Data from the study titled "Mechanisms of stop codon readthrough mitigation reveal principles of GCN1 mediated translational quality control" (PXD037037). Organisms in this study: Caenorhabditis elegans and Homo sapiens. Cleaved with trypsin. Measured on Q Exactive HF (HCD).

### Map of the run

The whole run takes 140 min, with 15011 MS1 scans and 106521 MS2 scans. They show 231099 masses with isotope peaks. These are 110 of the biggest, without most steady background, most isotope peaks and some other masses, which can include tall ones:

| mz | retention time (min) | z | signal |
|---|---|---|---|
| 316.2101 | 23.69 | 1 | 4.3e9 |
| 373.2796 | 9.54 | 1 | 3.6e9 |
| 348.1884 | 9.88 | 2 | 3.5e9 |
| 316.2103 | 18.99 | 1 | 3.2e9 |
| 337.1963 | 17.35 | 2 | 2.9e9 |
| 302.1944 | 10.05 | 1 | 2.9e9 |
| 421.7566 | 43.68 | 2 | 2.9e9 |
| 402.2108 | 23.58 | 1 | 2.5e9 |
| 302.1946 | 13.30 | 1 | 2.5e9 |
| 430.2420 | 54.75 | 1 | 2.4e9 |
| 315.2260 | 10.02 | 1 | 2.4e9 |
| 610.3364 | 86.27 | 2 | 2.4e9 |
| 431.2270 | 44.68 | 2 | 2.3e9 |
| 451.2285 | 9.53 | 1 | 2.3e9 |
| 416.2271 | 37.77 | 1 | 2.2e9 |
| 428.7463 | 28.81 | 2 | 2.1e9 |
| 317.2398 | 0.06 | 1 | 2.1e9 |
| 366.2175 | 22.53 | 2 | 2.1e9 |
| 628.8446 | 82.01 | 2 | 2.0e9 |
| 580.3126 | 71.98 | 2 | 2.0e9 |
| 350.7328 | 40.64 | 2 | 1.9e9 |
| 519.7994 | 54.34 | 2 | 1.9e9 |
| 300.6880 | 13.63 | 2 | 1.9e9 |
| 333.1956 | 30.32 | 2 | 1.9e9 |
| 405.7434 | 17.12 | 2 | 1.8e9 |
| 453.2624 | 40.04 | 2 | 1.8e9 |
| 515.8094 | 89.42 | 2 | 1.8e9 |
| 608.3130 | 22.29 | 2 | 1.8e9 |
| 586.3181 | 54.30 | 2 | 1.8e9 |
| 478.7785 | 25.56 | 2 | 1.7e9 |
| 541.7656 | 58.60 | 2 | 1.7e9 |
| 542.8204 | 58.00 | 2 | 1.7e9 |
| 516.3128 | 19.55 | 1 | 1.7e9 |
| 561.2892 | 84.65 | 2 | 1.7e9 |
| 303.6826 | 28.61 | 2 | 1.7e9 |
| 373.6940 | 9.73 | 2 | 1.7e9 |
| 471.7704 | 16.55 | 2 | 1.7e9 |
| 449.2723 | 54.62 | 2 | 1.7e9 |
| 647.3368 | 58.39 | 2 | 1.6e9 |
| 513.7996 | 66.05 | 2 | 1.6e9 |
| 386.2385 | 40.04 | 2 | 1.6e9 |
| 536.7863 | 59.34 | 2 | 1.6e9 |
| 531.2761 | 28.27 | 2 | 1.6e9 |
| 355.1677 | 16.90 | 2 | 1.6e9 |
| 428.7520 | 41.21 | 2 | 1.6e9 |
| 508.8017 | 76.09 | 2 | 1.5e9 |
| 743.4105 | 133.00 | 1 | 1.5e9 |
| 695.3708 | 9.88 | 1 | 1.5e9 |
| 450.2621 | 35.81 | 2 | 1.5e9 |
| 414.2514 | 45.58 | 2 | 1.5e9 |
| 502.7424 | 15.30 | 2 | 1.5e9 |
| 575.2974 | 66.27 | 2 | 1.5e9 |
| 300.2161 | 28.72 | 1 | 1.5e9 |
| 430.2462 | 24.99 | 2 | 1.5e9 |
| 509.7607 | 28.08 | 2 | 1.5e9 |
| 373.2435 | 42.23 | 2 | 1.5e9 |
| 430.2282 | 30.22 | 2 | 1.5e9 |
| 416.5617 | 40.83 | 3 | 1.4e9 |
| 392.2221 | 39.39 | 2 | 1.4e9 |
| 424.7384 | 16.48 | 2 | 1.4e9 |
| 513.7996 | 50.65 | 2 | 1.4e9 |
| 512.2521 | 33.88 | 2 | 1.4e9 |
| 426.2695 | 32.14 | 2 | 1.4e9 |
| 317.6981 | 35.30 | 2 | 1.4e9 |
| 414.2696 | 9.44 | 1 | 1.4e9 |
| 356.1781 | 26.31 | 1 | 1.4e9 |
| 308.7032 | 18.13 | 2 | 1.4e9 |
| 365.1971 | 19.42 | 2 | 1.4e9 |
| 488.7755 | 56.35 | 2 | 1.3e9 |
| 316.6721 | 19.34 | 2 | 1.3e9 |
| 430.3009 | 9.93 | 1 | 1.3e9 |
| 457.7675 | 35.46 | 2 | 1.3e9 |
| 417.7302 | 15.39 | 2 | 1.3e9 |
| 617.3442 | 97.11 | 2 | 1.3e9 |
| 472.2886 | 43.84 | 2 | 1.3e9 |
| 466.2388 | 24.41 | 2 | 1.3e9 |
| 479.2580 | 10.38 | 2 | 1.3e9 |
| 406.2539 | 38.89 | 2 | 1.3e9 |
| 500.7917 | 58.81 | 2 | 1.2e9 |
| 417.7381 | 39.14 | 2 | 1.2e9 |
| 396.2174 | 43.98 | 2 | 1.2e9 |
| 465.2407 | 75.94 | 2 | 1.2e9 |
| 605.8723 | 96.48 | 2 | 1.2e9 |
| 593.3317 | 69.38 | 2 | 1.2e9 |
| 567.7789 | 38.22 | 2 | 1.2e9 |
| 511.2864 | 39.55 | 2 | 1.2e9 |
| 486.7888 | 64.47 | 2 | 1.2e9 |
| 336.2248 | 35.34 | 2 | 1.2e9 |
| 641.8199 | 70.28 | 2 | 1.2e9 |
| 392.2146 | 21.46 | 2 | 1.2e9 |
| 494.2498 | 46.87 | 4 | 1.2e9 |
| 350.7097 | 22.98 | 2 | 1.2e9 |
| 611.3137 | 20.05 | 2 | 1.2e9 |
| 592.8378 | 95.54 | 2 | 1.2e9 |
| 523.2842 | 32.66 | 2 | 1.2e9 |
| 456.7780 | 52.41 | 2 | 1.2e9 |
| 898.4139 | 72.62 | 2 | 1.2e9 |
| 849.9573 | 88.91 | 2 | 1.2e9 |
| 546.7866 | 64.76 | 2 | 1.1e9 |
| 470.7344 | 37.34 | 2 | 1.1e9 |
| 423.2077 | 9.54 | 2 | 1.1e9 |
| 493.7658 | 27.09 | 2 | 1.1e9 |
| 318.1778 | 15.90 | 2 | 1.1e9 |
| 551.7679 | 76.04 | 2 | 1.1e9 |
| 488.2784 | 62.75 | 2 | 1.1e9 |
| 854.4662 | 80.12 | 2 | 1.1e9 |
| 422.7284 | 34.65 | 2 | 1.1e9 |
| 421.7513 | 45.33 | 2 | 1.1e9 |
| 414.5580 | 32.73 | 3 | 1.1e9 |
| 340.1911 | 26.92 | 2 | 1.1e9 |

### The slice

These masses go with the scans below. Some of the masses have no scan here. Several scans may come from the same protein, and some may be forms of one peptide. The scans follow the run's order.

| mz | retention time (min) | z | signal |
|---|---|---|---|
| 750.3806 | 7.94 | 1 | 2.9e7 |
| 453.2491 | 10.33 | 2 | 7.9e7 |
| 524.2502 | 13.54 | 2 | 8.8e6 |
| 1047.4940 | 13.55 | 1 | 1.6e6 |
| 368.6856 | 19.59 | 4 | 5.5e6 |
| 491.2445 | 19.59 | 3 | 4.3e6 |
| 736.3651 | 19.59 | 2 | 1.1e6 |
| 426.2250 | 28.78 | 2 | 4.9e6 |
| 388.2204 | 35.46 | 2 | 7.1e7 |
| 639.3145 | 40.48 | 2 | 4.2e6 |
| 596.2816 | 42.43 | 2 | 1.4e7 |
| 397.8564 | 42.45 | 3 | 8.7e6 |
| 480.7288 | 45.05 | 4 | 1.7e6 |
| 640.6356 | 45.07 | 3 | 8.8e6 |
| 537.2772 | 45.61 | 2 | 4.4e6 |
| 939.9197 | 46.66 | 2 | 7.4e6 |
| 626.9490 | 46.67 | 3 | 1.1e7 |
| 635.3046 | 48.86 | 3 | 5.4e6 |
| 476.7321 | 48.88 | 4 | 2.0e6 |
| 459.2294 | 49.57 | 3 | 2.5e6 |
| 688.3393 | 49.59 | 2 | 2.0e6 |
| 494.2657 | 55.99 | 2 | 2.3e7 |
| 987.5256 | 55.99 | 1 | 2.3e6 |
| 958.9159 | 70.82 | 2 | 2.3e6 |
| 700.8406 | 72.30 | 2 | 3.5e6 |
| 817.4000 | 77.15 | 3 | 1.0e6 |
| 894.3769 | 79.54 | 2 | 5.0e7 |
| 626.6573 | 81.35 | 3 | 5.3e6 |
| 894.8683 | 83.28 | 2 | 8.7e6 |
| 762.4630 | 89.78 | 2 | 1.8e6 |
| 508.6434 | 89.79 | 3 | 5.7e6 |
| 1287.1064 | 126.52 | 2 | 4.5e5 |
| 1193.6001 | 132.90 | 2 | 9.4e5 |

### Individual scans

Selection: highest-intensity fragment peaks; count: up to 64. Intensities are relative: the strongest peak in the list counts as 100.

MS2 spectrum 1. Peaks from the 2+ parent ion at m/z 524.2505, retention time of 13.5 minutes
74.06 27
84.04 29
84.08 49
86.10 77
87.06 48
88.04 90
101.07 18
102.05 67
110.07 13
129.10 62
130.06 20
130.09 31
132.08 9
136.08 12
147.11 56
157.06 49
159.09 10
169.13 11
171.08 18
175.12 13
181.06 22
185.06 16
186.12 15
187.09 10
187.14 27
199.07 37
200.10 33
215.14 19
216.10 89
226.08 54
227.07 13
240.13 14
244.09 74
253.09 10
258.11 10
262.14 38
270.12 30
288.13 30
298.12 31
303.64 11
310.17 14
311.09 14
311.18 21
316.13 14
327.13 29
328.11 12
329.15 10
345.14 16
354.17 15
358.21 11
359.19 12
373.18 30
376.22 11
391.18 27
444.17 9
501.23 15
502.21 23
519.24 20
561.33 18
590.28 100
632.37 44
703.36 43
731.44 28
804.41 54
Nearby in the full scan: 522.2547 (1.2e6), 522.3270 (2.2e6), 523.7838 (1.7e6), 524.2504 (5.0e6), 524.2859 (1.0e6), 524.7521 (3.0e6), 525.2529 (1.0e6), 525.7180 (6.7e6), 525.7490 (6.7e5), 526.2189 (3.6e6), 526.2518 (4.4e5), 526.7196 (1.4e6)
Top hit: NETIAQEDK
Confidence: near certain, 99%
Other contenders: none found
From: Nuclear pore complex protein Nup133 (NUP133, Q8WUM0, Homo sapiens)
Peak assignments:
74.06  immonium T
84.04  immonium E-H2O
84.08  immonium K-NH3
86.10  immonium L/I
87.06  a1
88.04  immonium D
101.07  immonium Q
102.05  immonium E
129.10  y1-H2O
130.09  y1-NH3
147.11  y1
187.14  internal TI-CO
200.10  internal AQ
215.14  internal TI
216.10  a2
226.08  b2-H2O
227.07  b2-NH3
244.09  b2
258.11  internal QE
262.14  y2
327.13  b3-H2O
328.11  b3-NH3
329.15  internal AQE
345.14  b3
391.18  y3
444.17  internal AQED
501.23  y4-H2O
502.21  y4-NH3
519.24  y4
590.28  y5
703.36  y6
804.41  y7

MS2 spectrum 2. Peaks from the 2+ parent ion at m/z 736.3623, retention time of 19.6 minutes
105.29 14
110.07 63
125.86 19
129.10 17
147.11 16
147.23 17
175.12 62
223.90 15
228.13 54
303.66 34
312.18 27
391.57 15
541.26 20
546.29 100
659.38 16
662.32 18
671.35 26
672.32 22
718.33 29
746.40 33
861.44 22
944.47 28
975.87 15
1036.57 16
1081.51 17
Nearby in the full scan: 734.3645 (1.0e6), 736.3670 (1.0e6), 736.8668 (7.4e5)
Top hit: LNVHM(+15.99)DSIPHHR
Confidence: near certain, 99%
Other contenders: none found
From: Thioredoxin reductase-like selenoprotein T (SELENOT, P62341, Homo sapiens)
Peak assignments:
110.07  immonium H
175.12  y1
228.13  b2
312.18  y2
546.29  y4
659.38  y5
746.40  y6
861.44  y7
944.47  y8-CH4SO

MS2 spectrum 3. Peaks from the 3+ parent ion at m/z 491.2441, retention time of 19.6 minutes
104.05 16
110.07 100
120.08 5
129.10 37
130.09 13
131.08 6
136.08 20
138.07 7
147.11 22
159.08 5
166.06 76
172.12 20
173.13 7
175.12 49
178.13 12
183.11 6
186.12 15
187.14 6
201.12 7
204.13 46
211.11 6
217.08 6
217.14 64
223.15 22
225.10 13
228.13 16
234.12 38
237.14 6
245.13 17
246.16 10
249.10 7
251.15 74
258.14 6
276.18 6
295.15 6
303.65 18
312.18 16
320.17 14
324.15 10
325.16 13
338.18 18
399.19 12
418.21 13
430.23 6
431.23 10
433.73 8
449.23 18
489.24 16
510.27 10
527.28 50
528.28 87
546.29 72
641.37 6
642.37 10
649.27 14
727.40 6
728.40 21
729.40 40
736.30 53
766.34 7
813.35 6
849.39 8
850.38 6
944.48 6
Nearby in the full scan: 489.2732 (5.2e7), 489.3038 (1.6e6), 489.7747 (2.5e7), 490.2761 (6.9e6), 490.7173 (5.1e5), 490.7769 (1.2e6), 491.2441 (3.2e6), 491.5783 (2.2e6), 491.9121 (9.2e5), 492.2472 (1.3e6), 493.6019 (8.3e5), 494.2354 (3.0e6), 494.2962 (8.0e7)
The same neutral mass as scan 2, in a different charge state and at about the same time. The peaks in common include that scan's b2, y1, y2 and y4.
Top hit: LNVHM(+15.99)DSIPHHR
Confidence: near certain, 99%
Other contenders: none found
From: Thioredoxin reductase-like selenoprotein T (SELENOT, P62341, Homo sapiens)
Peak assignments:
104.05  immonium M
110.07  immonium H
175.12  y1
211.11  b2-NH3
228.13  b2
295.15  y2-NH3
312.18  y2
449.23  y3
546.29  y4
728.40  y6-H2O
813.35  b7

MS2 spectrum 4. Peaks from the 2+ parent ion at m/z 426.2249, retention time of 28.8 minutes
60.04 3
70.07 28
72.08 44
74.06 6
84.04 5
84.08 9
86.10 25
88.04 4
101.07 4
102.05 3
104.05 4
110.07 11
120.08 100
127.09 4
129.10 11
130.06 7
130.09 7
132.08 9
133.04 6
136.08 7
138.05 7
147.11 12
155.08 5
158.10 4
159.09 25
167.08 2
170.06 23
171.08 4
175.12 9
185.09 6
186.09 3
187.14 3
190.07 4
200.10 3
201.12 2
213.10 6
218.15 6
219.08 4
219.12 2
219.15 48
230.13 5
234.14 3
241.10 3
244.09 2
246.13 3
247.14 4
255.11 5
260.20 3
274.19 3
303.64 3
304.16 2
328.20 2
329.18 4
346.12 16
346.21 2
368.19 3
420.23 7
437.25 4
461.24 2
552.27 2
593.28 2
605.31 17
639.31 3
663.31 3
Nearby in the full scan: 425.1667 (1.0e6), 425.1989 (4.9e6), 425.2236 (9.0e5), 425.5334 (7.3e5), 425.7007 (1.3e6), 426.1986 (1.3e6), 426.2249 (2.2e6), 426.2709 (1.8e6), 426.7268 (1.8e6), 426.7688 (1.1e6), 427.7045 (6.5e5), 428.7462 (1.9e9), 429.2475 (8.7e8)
Top hit: FVGQC(+57.02)IK
Confidence: very likely, 95%
Other contenders: none found
From: Box C/D snoRNA protein 1 (ZNHIT6, Q9NWK9, Homo sapiens)
Peak assignments:
72.08  immonium V
84.04  immonium Q-NH3
84.08  immonium K-NH3
86.10  immonium L/I
101.07  immonium Q
120.08  immonium F
129.10  y1-H2O
130.09  y1-NH3
133.04  immonium C(cam)
147.11  y1
186.09  internal GQ
219.15  a2
247.14  b2
260.20  y2
304.16  b3
346.12  internal GQC(+57.02)
420.23  y3
605.31  y5

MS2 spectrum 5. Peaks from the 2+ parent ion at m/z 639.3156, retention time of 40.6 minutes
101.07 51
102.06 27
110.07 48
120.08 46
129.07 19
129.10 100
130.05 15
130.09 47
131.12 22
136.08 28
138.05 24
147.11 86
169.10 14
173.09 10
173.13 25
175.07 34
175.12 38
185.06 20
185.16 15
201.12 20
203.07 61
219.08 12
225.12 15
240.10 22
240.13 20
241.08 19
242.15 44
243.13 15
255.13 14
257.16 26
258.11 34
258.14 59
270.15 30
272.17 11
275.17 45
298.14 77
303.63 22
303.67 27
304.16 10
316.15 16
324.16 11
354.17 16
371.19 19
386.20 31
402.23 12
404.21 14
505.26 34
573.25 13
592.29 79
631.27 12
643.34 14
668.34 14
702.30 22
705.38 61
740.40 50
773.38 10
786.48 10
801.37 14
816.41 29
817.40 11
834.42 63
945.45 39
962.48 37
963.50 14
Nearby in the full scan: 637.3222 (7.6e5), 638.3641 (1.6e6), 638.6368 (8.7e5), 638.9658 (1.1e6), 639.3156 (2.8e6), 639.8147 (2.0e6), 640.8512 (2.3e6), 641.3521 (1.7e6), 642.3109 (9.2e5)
Top hit: DSLQELSTEQK
Confidence: near certain, 99%
Other contenders: none found
From: Nuclear pore complex protein Nup88 (NUP88, Q99567, Homo sapiens)
Peak assignments:
101.07  immonium Q
102.06  immonium E
129.10  y1-H2O
130.09  y1-NH3
147.11  y1
173.13  internal SL-CO
175.07  a2
185.06  b2-H2O
201.12  internal SL
203.07  b2
225.12  internal EL-H2O
240.10  internal QE-H2O
242.15  internal LQ
243.13  internal EL
257.16  y2-H2O
258.11  internal QE
258.14  y2-NH3
275.17  y2
298.14  b3-H2O
316.15  b3
371.19  internal LQE
386.20  y3-H2O
404.21  y3
505.26  y4
573.25  b5
592.29  y5
705.38  y6
773.38  b7
816.41  y7-H2O
817.40  y7-NH3
834.42  y7
945.45  y8-NH3
962.48  y8

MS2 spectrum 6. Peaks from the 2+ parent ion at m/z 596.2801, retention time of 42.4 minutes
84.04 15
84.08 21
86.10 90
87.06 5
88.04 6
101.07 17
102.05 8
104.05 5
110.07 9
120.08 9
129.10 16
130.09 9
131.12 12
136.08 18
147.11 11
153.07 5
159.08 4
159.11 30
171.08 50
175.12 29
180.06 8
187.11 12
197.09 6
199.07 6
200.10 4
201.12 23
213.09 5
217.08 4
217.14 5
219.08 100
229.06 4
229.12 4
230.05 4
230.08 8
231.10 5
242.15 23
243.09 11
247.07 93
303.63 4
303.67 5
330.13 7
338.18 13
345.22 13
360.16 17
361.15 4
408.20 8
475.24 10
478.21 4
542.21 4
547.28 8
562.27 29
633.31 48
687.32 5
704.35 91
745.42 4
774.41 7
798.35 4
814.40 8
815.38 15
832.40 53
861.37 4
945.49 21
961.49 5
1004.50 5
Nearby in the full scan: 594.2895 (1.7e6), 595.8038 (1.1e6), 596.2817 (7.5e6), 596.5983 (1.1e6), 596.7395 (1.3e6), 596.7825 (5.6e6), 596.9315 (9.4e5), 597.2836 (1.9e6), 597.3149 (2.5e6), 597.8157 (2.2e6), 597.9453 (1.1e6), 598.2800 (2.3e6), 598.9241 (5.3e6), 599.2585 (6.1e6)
Top hit: DMLQAASHYR
Confidence: near certain, 99%
Other contenders: none found
From: Nuclear pore complex protein Nup133 (NUP133, Q8WUM0, Homo sapiens)
Peak assignments:
84.04  immonium Q-NH3
86.10  immonium L/I
88.04  a1
101.07  immonium Q
104.05  immonium M
110.07  immonium H
136.08  immonium Y
159.08  internal AS
175.12  y1
200.10  internal QA
219.08  a2
229.06  b2-H2O
242.15  internal LQ
247.07  b2
338.18  y2
360.16  b3
408.20  y7-NH3(2+)
475.24  y3
562.27  y4
633.31  y5
687.32  y6-NH3
704.35  y6
814.40  y7-H2O
815.38  y7-NH3
832.40  y7
945.49  y8
Apparently also in the isolation window: SVTENLSDGLR, 2+, precursor 595.80. Ions: b2 187.11, y3 345.22, y5 547.28, y7 774.41, y9 1004.50

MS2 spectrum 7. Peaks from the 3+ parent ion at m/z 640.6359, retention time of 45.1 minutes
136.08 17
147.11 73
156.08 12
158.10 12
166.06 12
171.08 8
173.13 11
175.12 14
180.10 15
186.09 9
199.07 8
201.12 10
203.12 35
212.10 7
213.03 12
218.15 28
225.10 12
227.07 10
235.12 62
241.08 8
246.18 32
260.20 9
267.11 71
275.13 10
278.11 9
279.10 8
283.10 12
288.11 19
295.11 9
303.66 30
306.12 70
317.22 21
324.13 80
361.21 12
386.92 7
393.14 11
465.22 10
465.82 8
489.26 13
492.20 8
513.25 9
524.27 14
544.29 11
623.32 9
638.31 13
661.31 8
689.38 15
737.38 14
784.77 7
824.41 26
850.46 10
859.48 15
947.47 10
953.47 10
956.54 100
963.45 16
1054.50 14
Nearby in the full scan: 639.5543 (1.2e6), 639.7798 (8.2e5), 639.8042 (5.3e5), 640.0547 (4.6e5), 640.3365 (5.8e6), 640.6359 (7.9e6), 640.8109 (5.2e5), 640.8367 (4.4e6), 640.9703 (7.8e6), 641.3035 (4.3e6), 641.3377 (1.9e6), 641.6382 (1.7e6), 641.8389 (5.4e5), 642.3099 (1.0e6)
Top hit: M(+15.99)FPHHSITESVNYDVK
Confidence: near certain, 99%
Other contenders: none found
From: Nuclear pore complex protein Nup133 (NUP133, Q8WUM0, Homo sapiens)
Peak assignments:
136.08  immonium Y
147.11  y1
246.18  y2
267.11  a2
295.11  b2
361.21  y3
393.14  internal NYD
524.27  y4
638.31  y5
737.38  y6
824.41  y7
1054.50  y9
Apparently also in the isolation window: GEHPGLSIGDVAK, 2+, precursor 640.34. Ions: y2 218.15, y3 317.22, b3 324.13, y5 489.26, y7 689.38, y10 956.54, b10 963.45

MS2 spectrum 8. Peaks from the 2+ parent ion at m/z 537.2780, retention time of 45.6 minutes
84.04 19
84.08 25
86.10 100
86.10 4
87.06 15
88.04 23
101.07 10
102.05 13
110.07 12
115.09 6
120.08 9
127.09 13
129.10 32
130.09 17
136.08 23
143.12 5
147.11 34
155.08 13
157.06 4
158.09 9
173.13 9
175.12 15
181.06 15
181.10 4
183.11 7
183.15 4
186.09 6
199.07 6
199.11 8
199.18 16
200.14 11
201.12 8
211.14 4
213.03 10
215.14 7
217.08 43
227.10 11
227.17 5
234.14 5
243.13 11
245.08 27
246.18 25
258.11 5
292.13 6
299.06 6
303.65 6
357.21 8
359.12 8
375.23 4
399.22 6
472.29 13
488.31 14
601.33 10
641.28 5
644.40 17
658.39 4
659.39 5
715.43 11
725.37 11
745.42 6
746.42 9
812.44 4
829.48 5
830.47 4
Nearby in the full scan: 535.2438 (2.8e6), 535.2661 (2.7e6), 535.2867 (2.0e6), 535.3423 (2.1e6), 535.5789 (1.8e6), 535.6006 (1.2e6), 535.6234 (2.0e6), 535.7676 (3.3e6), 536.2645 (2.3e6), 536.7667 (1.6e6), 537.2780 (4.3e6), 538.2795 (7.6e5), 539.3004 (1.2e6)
Top hit: DENAGVLEVK
Confidence: near certain, 99%
Other contenders: none found
From: Box C/D snoRNA protein 1 (ZNHIT6, Q9NWK9, Homo sapiens)
Peak assignments:
84.04  immonium E-H2O
84.08  immonium K-NH3
86.10  immonium L/I
87.06  immonium N
88.04  a1
102.05  immonium E
129.10  y1-H2O
130.09  y1-NH3
147.11  y1
158.09  internal NA-CO
186.09  internal NA
215.14  internal LE-CO
217.08  a2
243.13  internal LE
245.08  b2
246.18  y2
357.21  y3-H2O
359.12  b3
375.23  y3
399.22  internal GVLE
488.31  y4
644.40  y6
715.43  y7
829.48  y8

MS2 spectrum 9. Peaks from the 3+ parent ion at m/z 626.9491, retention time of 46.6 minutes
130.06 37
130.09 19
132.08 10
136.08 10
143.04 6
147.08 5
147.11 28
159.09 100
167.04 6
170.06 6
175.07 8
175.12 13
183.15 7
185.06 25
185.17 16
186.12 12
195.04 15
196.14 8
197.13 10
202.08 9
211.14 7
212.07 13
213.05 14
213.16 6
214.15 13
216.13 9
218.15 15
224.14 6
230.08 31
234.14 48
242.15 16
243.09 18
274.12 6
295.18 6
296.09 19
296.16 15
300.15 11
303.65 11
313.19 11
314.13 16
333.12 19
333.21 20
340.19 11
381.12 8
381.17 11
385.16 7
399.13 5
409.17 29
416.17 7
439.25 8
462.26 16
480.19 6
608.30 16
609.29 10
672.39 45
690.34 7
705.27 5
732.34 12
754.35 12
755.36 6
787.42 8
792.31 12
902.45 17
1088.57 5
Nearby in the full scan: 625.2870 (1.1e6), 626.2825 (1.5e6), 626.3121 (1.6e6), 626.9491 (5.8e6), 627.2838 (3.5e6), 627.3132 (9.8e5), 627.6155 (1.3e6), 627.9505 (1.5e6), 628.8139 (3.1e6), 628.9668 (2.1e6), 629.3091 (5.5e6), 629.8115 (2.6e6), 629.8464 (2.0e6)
Top hit: DNWSSSDGKDDPIEVSK
Confidence: near certain, 99%
Other contenders: none found
From: Nuclear pore complex protein Nup133 (NUP133, Q8WUM0, Homo sapiens)
Peak assignments:
130.09  y1-NH3
147.08  internal SS-CO
147.11  y1
159.09  immonium W
175.07  internal SS
183.15  internal PI-CO
186.12  internal GK
202.08  a2
211.14  internal PI
212.07  b2-H2O
213.05  b2-NH3
216.13  y2-H2O
230.08  b2
234.14  y2
274.12  internal WS
333.21  y3
340.19  internal PIE
399.13  b3-NH3
439.25  internal PIEV
462.26  y4
480.19  b9-H2O(2+)
672.39  y6
732.34  y14(2+)
787.42  y7
902.45  y8

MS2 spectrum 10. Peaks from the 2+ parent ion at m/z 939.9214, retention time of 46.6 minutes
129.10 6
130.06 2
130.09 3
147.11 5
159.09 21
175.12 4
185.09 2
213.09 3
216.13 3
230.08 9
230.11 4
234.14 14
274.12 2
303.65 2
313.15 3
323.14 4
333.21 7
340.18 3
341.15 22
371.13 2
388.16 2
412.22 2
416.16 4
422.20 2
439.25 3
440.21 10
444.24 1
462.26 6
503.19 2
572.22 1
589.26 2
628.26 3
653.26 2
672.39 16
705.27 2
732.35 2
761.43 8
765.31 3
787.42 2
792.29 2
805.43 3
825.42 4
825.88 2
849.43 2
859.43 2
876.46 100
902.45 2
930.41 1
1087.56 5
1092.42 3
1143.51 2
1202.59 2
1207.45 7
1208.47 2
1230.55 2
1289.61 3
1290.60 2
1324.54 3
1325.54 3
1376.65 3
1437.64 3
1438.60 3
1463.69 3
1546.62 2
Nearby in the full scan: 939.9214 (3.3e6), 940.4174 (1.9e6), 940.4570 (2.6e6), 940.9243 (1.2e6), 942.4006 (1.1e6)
The same neutral mass as scan 9, at another charge and at about the same time. The peaks in common include scan 9's y1, y2, y3, y4, y6, y7, y8 and y14(2+).
Top hit: DNWSSSDGKDDPIEVSK
Confidence: near certain, 99%
Other contenders: none found
From: Nuclear pore complex protein Nup133 (NUP133, Q8WUM0, Homo sapiens)
Peak assignments:
129.10  y1-H2O
130.09  y1-NH3
147.11  y1
159.09  immonium W
216.13  y2-H2O
230.08  b2
234.14  y2
333.21  y3
340.18  internal PIE
388.16  a3
416.16  b3
439.25  internal PIEV
444.24  y4-H2O
462.26  y4
503.19  b4
572.22  b5-H2O
672.39  y6
732.35  y14(2+)
787.42  y7
902.45  y8
1087.56  y10
1092.42  b10
1202.59  y11
1207.45  b11
1289.61  y12
1376.65  y13
1463.69  y14
1546.62  b14

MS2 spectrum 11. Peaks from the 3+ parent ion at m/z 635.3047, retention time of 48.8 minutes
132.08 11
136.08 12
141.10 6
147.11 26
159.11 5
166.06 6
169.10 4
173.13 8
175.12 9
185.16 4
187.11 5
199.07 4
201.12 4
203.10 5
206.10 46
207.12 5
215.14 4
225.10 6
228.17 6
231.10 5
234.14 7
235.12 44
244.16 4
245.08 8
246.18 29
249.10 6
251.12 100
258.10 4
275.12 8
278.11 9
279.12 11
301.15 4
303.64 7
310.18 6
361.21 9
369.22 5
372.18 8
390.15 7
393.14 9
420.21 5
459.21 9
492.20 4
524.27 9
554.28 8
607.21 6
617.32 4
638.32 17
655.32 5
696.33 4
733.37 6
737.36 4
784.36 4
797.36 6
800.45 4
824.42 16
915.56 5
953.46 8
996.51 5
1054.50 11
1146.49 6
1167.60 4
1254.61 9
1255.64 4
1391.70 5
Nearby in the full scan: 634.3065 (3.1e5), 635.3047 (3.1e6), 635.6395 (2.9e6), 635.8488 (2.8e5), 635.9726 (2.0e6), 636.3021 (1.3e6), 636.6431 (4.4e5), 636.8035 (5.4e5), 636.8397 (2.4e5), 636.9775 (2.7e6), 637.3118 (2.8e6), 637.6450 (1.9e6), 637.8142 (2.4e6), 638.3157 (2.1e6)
Against scan 7, this peptide measures about 15.99 Da lighter. The peaks in common include that scan's y1, y2, y3, y4, y5, y7 and y9. Moved by the same mass: scan 7's b2 to 279.12.
Top hit: MFPHHSITESVNYDVK
Confidence: near certain, 99%
Other contenders: none found
From: Nuclear pore complex protein Nup133 (NUP133, Q8WUM0, Homo sapiens)
Peak assignments:
136.08  immonium Y
147.11  y1
159.11  internal SV-CO
169.10  internal SV-H2O
173.13  internal SI-CO
187.11  internal SV
201.12  internal SI
203.10  internal TE-CO
207.12  internal PH-CO
215.14  internal IT
225.10  internal HS
228.17  y2-H2O
231.10  internal TE
235.12  internal PH
246.18  y2
251.12  a2
275.12  internal HH
278.11  internal NY
279.12  b2
301.15  internal SVN
361.21  y3
372.18  internal PHH
393.14  internal NYD
459.21  internal PHHS
524.27  y4
638.32  y5
696.33  y12(2+)
824.42  y7
953.46  y8
1054.50  y9
1167.60  y10
1254.61  y11
1391.70  y12

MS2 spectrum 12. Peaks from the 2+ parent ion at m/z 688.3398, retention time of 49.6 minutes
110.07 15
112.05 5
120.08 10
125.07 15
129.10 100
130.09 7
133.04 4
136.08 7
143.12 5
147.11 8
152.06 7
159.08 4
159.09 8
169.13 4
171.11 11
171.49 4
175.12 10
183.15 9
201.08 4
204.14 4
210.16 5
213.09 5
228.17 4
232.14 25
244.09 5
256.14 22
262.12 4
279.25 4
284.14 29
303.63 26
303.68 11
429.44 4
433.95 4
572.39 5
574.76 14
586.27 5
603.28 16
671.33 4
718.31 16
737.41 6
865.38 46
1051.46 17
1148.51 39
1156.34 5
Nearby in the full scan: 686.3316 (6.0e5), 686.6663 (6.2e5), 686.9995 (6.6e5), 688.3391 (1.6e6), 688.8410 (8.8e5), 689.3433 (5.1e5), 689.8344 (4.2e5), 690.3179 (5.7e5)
Top hit: KVPWFDQQN(+0.98)GR
Confidence: very likely, 85%
Other contenders: KVPWFDQQ(+0.98)NGR [long shot, 10%]
Too few site-determining ions to place the modification firmly.
From: Histone H1.10 (H1-10, Q92522, Homo sapiens)
Peak assignments (first sequence):
120.08  immonium F
159.09  immonium W
175.12  y1
210.16  b2-H2O
228.17  b2
232.14  y2
574.76  y9(2+)
603.28  y5
718.31  y6
865.38  y7
1051.46  y8
1148.51  y9

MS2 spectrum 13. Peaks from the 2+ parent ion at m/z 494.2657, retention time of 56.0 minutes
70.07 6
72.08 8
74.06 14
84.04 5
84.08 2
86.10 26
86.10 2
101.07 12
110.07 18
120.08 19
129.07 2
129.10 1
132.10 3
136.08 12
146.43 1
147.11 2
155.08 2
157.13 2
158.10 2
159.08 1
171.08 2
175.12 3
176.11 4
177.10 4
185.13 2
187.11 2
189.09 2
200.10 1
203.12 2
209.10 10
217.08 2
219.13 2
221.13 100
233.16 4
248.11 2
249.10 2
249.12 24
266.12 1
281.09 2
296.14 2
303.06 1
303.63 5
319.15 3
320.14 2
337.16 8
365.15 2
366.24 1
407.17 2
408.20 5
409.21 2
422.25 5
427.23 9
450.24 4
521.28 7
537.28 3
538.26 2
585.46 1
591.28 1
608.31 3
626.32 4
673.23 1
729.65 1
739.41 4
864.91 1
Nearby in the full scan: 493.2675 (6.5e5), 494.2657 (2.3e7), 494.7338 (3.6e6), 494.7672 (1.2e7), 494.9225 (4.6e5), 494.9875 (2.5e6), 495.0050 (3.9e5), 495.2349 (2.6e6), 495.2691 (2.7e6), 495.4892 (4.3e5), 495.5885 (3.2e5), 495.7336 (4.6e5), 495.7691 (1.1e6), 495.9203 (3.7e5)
Top hit: TFLAQHASL
Confidence: near certain, 99%
Other contenders: none found
From: Transcription and mRNA export factor ENY2 (ENY2, Q9NPA8, Homo sapiens)
Peak assignments:
74.06  a1
84.04  immonium Q-NH3
86.10  immonium L/I
101.07  immonium Q
110.07  immonium H
120.08  immonium F
132.10  y1
157.13  internal LA-CO
159.08  internal AS
185.13  internal LA
209.10  internal HA
219.13  y2
221.13  a2
249.12  b2
266.12  internal QH
296.14  internal HAS
337.16  internal AQH
408.20  internal AQHA
409.21  y4-H2O
427.23  y4
450.24  internal LAQH
537.28  y5-H2O
538.26  y5-NH3
608.31  y6-H2O
626.32  y6
739.41  y7

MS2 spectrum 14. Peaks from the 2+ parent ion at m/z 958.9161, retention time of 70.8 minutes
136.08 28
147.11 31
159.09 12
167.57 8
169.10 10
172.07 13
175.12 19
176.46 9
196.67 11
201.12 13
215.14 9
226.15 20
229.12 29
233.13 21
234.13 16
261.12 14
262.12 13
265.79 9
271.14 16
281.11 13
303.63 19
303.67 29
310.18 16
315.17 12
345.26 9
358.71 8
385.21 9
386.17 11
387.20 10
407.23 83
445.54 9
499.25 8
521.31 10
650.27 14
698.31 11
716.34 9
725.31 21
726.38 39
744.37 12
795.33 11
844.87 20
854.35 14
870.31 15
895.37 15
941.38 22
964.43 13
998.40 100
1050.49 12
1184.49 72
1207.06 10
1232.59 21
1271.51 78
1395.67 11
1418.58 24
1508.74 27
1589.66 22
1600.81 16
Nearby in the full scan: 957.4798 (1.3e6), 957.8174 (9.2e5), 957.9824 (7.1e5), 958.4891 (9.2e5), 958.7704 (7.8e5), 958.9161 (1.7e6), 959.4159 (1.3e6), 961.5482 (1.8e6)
Top hit: LDVGNFSWGSEC(+57.02)C(+57.02)TR(+0.98)K
Confidence: toss-up, 60%
Other contenders: another sequence or form [toss-up, 40%]
From: Small ribosomal subunit protein eS8 (RPS8, P62241, Homo sapiens), if the peptide is right
Peak assignments:
147.11  y1
159.09  immonium W
172.07  internal GN
201.12  a2
229.12  b2
262.12  internal NF
271.14  internal VGN
310.18  b3-H2O
385.21  b4
386.17  internal DVGN
499.25  b5
716.34  b7-NH3
725.31  y5
795.33  y13(2+)
844.87  y14(2+)
854.35  y6
941.38  y7
998.40  y8
1184.49  y9
1271.51  y10
1418.58  y11
1589.66  y13

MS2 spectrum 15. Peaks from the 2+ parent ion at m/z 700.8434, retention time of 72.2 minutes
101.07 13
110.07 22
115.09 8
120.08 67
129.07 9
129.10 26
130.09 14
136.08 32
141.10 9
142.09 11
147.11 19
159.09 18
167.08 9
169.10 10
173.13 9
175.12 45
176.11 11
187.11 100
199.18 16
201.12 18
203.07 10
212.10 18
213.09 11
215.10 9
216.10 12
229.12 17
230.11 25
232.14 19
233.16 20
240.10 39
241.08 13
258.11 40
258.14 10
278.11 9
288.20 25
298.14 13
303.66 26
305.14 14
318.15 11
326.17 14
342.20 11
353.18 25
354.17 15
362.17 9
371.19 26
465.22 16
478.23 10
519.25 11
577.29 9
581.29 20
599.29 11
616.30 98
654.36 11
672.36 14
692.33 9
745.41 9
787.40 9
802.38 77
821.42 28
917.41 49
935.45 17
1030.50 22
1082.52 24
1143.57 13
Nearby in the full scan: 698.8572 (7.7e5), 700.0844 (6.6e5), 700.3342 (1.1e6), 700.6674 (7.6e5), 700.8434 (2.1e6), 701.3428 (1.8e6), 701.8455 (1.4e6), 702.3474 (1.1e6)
Top hit: QEIIDWPGTEGR
Confidence: near certain, 99%
Other contenders: none found
From: Box C/D snoRNA protein 1 (ZNHIT6, Q9NWK9, Homo sapiens)
Peak assignments:
101.07  a1
159.09  immonium W
175.12  y1
201.12  internal ID-CO
229.12  internal ID
230.11  a2
232.14  y2
240.10  b2-H2O
241.08  b2-NH3
258.11  b2
342.20  internal IID
353.18  b3-H2O
354.17  b3-NH3
371.19  b3
519.25  y5
581.29  b5-H2O
599.29  y6-NH3
616.30  y6
692.33  p-NH3(2+)
802.38  y7
917.41  y8
1030.50  y9
1143.57  y10

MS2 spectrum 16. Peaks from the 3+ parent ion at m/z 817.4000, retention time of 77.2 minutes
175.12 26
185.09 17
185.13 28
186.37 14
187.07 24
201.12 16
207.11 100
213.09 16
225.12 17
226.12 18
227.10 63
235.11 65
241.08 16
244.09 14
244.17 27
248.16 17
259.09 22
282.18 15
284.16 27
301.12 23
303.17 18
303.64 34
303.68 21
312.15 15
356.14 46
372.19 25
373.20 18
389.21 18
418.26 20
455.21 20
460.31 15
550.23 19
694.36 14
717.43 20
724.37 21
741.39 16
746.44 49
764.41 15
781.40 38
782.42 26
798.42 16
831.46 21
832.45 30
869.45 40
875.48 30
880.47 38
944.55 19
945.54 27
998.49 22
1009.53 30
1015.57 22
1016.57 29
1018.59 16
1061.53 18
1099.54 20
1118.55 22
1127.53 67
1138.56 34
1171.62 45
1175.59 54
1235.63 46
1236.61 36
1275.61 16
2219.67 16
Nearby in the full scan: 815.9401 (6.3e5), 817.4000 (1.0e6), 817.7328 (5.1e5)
Top hit: EGVRDLAGAEEFGGGEEGTGLTGIK picked at isotope +1
Confidence: near certain, 99%
Other contenders: none found
From: Box C/D snoRNA protein 1 (ZNHIT6, Q9NWK9, Homo sapiens)
Peak assignments:
187.07  b2
201.12  y4-NH3(2+)
244.09  internal GGE
301.12  internal GGGE
373.20  internal TGLT
418.26  y4
724.37  b7-NH3
741.39  b7
746.44  y8
798.42  b8
869.45  b9
875.48  y9
998.49  b10
1061.53  y11
1099.54  a11
1118.55  y12
1127.53  b11
1175.59  y13

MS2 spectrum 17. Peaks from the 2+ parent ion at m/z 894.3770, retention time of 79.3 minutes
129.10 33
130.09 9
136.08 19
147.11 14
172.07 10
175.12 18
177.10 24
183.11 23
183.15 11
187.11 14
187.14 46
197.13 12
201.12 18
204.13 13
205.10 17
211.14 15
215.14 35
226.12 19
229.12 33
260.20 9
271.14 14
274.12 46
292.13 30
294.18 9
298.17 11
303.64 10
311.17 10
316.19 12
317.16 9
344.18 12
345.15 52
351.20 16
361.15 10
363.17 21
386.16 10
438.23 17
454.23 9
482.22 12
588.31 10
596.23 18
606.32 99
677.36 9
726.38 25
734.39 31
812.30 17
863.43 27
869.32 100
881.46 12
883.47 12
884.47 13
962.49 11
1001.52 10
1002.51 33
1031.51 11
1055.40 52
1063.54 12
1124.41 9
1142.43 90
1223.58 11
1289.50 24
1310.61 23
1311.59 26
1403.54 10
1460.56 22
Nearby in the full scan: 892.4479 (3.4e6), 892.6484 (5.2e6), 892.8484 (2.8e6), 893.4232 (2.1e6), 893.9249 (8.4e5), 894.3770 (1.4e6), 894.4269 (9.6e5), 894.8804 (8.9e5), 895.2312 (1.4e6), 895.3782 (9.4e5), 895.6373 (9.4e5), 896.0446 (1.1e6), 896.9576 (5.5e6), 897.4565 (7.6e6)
Top hit: LDVGNFSWGSEC(+57.02)C(+57.02)TR
Confidence: near certain, 99%
Other contenders: none found
From: Small ribosomal subunit protein eS8 (RPS8, P62241, Homo sapiens)
Peak assignments:
175.12  y1
201.12  a2
229.12  b2
271.14  internal VGN
386.16  internal DVGN
482.22  b5-NH3
596.23  y4
812.30  y6
869.32  y7
1055.40  y8
1142.43  y9
1289.50  y10
1403.54  y11
1460.56  y12

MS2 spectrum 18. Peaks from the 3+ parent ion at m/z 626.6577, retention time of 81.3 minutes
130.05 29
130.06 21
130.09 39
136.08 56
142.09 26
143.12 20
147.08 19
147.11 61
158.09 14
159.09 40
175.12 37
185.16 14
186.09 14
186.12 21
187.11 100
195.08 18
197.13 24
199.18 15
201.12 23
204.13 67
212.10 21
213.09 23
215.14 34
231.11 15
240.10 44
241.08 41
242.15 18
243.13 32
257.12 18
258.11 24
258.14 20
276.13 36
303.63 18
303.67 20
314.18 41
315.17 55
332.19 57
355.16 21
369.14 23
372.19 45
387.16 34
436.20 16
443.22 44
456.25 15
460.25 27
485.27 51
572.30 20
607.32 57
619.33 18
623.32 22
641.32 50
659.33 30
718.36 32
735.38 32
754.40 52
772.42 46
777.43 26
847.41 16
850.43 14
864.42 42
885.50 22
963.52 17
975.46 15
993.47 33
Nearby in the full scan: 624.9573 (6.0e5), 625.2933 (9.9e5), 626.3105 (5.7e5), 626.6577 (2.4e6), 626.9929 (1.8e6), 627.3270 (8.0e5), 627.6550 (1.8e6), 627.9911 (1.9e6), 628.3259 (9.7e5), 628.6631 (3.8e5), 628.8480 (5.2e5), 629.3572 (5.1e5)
Top hit: NAK(+58.01)ISSLLEEQFQQGK
Confidence: likely, 75%
Other contenders: another sequence or form [long shot, 25%]
From: Small ribosomal subunit protein eS8 (RPS8, P62241, Homo sapiens), if the peptide is right
Peak assignments:
130.09  y1-NH3
147.11  y1
158.09  a2
186.09  b2
186.12  y2-H2O
187.11  y2-NH3
201.12  internal IS
204.13  y2
215.14  internal LE-CO
240.10  internal EQ-H2O
243.13  internal LE
257.12  internal QQ
258.11  internal EQ
258.14  internal AK(+58.01)
276.13  internal QF
314.18  y3-H2O
315.17  y3-NH3
332.19  y3
355.16  b3-NH3
372.19  b3
443.22  y4-NH3
460.25  y4
485.27  b4
572.30  b5
607.32  y5
641.32  b6-H2O
659.33  b6
718.36  y6-NH3
735.38  y6
754.40  b7-H2O
772.42  b7
847.41  y7-NH3
864.42  y7
885.50  b8
975.46  y8-H2O
993.47  y8

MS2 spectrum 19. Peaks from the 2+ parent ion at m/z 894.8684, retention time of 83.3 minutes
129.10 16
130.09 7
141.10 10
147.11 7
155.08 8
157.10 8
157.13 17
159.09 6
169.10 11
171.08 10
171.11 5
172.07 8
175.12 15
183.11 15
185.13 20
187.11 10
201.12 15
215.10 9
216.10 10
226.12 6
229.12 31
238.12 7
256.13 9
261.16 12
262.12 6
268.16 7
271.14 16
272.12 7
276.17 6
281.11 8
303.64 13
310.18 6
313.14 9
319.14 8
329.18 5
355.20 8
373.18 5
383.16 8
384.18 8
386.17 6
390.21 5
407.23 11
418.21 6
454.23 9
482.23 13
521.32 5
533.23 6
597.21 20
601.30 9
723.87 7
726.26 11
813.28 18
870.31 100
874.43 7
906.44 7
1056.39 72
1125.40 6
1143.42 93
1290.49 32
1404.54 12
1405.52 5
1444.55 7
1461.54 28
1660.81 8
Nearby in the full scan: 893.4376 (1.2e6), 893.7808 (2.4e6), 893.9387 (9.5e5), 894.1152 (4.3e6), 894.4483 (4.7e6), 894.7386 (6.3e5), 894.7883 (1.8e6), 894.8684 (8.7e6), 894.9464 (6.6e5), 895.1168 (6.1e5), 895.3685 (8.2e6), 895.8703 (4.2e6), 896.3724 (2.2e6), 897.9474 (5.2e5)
Top hit: unidentified

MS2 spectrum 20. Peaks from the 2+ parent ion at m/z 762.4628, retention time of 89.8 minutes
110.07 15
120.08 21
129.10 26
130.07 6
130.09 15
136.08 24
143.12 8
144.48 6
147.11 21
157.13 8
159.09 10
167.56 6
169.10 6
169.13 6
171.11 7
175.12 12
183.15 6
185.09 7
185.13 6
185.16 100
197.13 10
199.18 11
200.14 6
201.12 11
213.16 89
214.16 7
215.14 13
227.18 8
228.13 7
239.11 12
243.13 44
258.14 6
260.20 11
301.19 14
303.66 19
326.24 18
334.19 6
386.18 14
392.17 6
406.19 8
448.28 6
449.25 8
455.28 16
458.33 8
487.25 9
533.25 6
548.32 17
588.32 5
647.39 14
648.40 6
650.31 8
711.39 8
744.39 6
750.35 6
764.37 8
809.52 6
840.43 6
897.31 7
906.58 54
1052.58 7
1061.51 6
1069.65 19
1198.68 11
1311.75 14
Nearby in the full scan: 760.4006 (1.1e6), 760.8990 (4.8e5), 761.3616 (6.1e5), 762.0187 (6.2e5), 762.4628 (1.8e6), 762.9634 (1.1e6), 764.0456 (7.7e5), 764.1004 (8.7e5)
Top hit: VIIEYPTLHVVLK
Confidence: near certain, 99%
Other contenders: none found
From: Box C/D snoRNA protein 1 (ZNHIT6, Q9NWK9, Homo sapiens)
Peak assignments:
110.07  immonium H
129.10  y1-H2O
130.09  y1-NH3
136.08  immonium Y
147.11  y1
185.16  a2
197.13  internal TL-H2O
199.18  internal II-CO
213.16  b2
214.16  b2 isotope
215.14  internal TL
227.18  internal II
243.13  internal IE
260.20  y2
326.24  b3
406.19  internal IEY
449.25  internal PTLH
455.28  b4
458.33  y4
548.32  internal PTLHV
647.39  y11-H2O(2+)
809.52  y7
906.58  y8
1069.65  y9
1198.68  y10
1311.75  y11

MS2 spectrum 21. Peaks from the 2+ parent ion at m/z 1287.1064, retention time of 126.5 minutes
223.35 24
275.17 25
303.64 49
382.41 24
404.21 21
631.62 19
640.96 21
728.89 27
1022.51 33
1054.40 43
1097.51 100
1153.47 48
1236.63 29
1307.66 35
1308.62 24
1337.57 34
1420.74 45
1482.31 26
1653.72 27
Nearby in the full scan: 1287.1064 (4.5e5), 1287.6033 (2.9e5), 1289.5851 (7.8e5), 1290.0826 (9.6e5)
Top hit: VEEEDDAEHVLALTMLC(+57.02)LTEGAK
Confidence: very likely, 90%
Other contenders: none found
From: Nucleoplasmin-3 (NPM3, O75607, Homo sapiens)
Peak assignments:
275.17  y3
404.21  y4
1022.51  y9
1054.40  b9
1153.47  b10
1236.63  y11
1307.66  y12
1337.57  b12
1420.74  y13

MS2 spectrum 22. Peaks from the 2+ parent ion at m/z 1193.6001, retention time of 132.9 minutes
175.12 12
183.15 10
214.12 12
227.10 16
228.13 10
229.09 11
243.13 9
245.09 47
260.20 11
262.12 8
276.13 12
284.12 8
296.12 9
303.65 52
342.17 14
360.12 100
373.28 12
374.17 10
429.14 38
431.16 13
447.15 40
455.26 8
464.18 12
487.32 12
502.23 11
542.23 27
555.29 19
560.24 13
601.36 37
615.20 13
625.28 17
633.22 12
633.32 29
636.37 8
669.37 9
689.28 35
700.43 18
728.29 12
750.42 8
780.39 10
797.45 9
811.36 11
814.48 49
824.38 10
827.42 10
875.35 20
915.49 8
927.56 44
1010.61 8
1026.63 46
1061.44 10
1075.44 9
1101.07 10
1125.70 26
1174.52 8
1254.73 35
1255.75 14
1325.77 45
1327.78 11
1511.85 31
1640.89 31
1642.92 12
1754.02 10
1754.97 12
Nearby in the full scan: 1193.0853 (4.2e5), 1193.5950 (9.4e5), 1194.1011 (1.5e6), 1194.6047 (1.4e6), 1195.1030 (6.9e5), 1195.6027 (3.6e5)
Top hit: DAPM(+15.99)DSIEWAEVVINVNNILK
Confidence: near certain, 99%
Other contenders: none found
From: Nuclear pore complex protein Nup133 (NUP133, Q8WUM0, Homo sapiens)
Peak assignments:
214.12  internal NV
228.13  internal IN
229.09  internal NN
243.13  internal IE
245.09  internal PM(+15.99)
260.20  y2
284.12  b3
342.17  internal NNI
360.12  internal PM(+15.99)D
373.28  y3
431.16  b4
447.15  internal PM(+15.99)DS
455.26  internal NNIL
487.32  y4
560.24  internal PM(+15.99)DSI
601.36  y5
615.20  b6-H2O
633.22  b6
689.28  internal PM(+15.99)DSIE
700.43  y6
728.29  b7-H2O
797.45  y7-NH3
814.48  y7
875.35  b8
927.56  y8
1026.63  y9
1061.44  b9
1125.70  y10
1254.73  y11
1325.77  y12
1511.85  y13
1640.89  y14

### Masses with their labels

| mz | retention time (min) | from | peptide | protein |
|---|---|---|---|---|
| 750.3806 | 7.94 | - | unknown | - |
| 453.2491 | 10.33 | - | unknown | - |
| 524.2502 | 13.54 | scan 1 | NETIAQEDK | NUP133 |
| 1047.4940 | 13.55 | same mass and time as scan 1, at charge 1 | NETIAQEDK | NUP133 |
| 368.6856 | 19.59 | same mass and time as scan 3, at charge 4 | LNVHM(+15.99)DSIPHHR | SELENOT |
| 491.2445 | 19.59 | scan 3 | LNVHM(+15.99)DSIPHHR | SELENOT |
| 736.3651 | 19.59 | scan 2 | LNVHM(+15.99)DSIPHHR | SELENOT |
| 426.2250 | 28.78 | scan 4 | FVGQC(+57.02)IK | ZNHIT6 |
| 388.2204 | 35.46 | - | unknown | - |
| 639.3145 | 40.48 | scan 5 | DSLQELSTEQK | NUP88 |
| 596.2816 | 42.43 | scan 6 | DMLQAASHYR | NUP133 |
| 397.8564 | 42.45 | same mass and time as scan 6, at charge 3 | DMLQAASHYR | NUP133 |
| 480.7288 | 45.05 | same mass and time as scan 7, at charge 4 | M(+15.99)FPHHSITESVNYDVK | NUP133 |
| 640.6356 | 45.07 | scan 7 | M(+15.99)FPHHSITESVNYDVK | NUP133 |
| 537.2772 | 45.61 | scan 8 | DENAGVLEVK | ZNHIT6 |
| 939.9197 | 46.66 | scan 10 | DNWSSSDGKDDPIEVSK | NUP133 |
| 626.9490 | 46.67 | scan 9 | DNWSSSDGKDDPIEVSK | NUP133 |
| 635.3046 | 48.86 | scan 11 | MFPHHSITESVNYDVK | NUP133 |
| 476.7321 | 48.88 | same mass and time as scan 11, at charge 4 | MFPHHSITESVNYDVK | NUP133 |
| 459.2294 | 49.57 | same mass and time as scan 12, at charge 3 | KVPWFDQQN(+0.98)GR (site uncertain) | H1-10 |
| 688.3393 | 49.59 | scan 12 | KVPWFDQQN(+0.98)GR (site uncertain) | H1-10 |
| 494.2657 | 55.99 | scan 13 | TFLAQHASL | ENY2 |
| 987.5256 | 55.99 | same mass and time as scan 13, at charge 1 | TFLAQHASL | ENY2 |
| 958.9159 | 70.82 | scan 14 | LDVGNFSWGSEC(+57.02)C(+57.02)TR(+0.98)K (uncertain) | RPS8, if the peptide is right |
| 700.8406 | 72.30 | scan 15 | QEIIDWPGTEGR | ZNHIT6 |
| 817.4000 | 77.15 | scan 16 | EGVRDLAGAEEFGGGEEGTGLTGIK picked at isotope +1 | ZNHIT6 |
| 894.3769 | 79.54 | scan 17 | LDVGNFSWGSEC(+57.02)C(+57.02)TR | RPS8 |
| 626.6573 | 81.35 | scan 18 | NAK(+58.01)ISSLLEEQFQQGK (uncertain) | RPS8, if the peptide is right |
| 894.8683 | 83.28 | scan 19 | unknown | - |
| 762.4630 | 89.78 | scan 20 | VIIEYPTLHVVLK | ZNHIT6 |
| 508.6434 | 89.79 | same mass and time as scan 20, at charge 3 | VIIEYPTLHVVLK | ZNHIT6 |
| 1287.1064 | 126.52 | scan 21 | VEEEDDAEHVLALTMLC(+57.02)LTEGAK | NPM3 |
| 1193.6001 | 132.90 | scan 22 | DAPM(+15.99)DSIEWAEVVINVNNILK | NUP133 |

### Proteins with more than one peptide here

- Scans 1, 6, 7, 9, 10, 11 and 22: 5 peptides of Nuclear pore complex protein Nup133 (NUP133, Q8WUM0, Homo sapiens). These scans cover residues 67-82, 510-518, 713-743 and 1081-1097 of its 1156 residues.
- Scans 4, 8, 15, 16 and 20: 5 peptides of Box C/D snoRNA protein 1 (ZNHIT6, Q9NWK9, Homo sapiens). These scans cover residues 31-55, 80-91, 109-118, 167-173 and 434-446 of its 470 residues.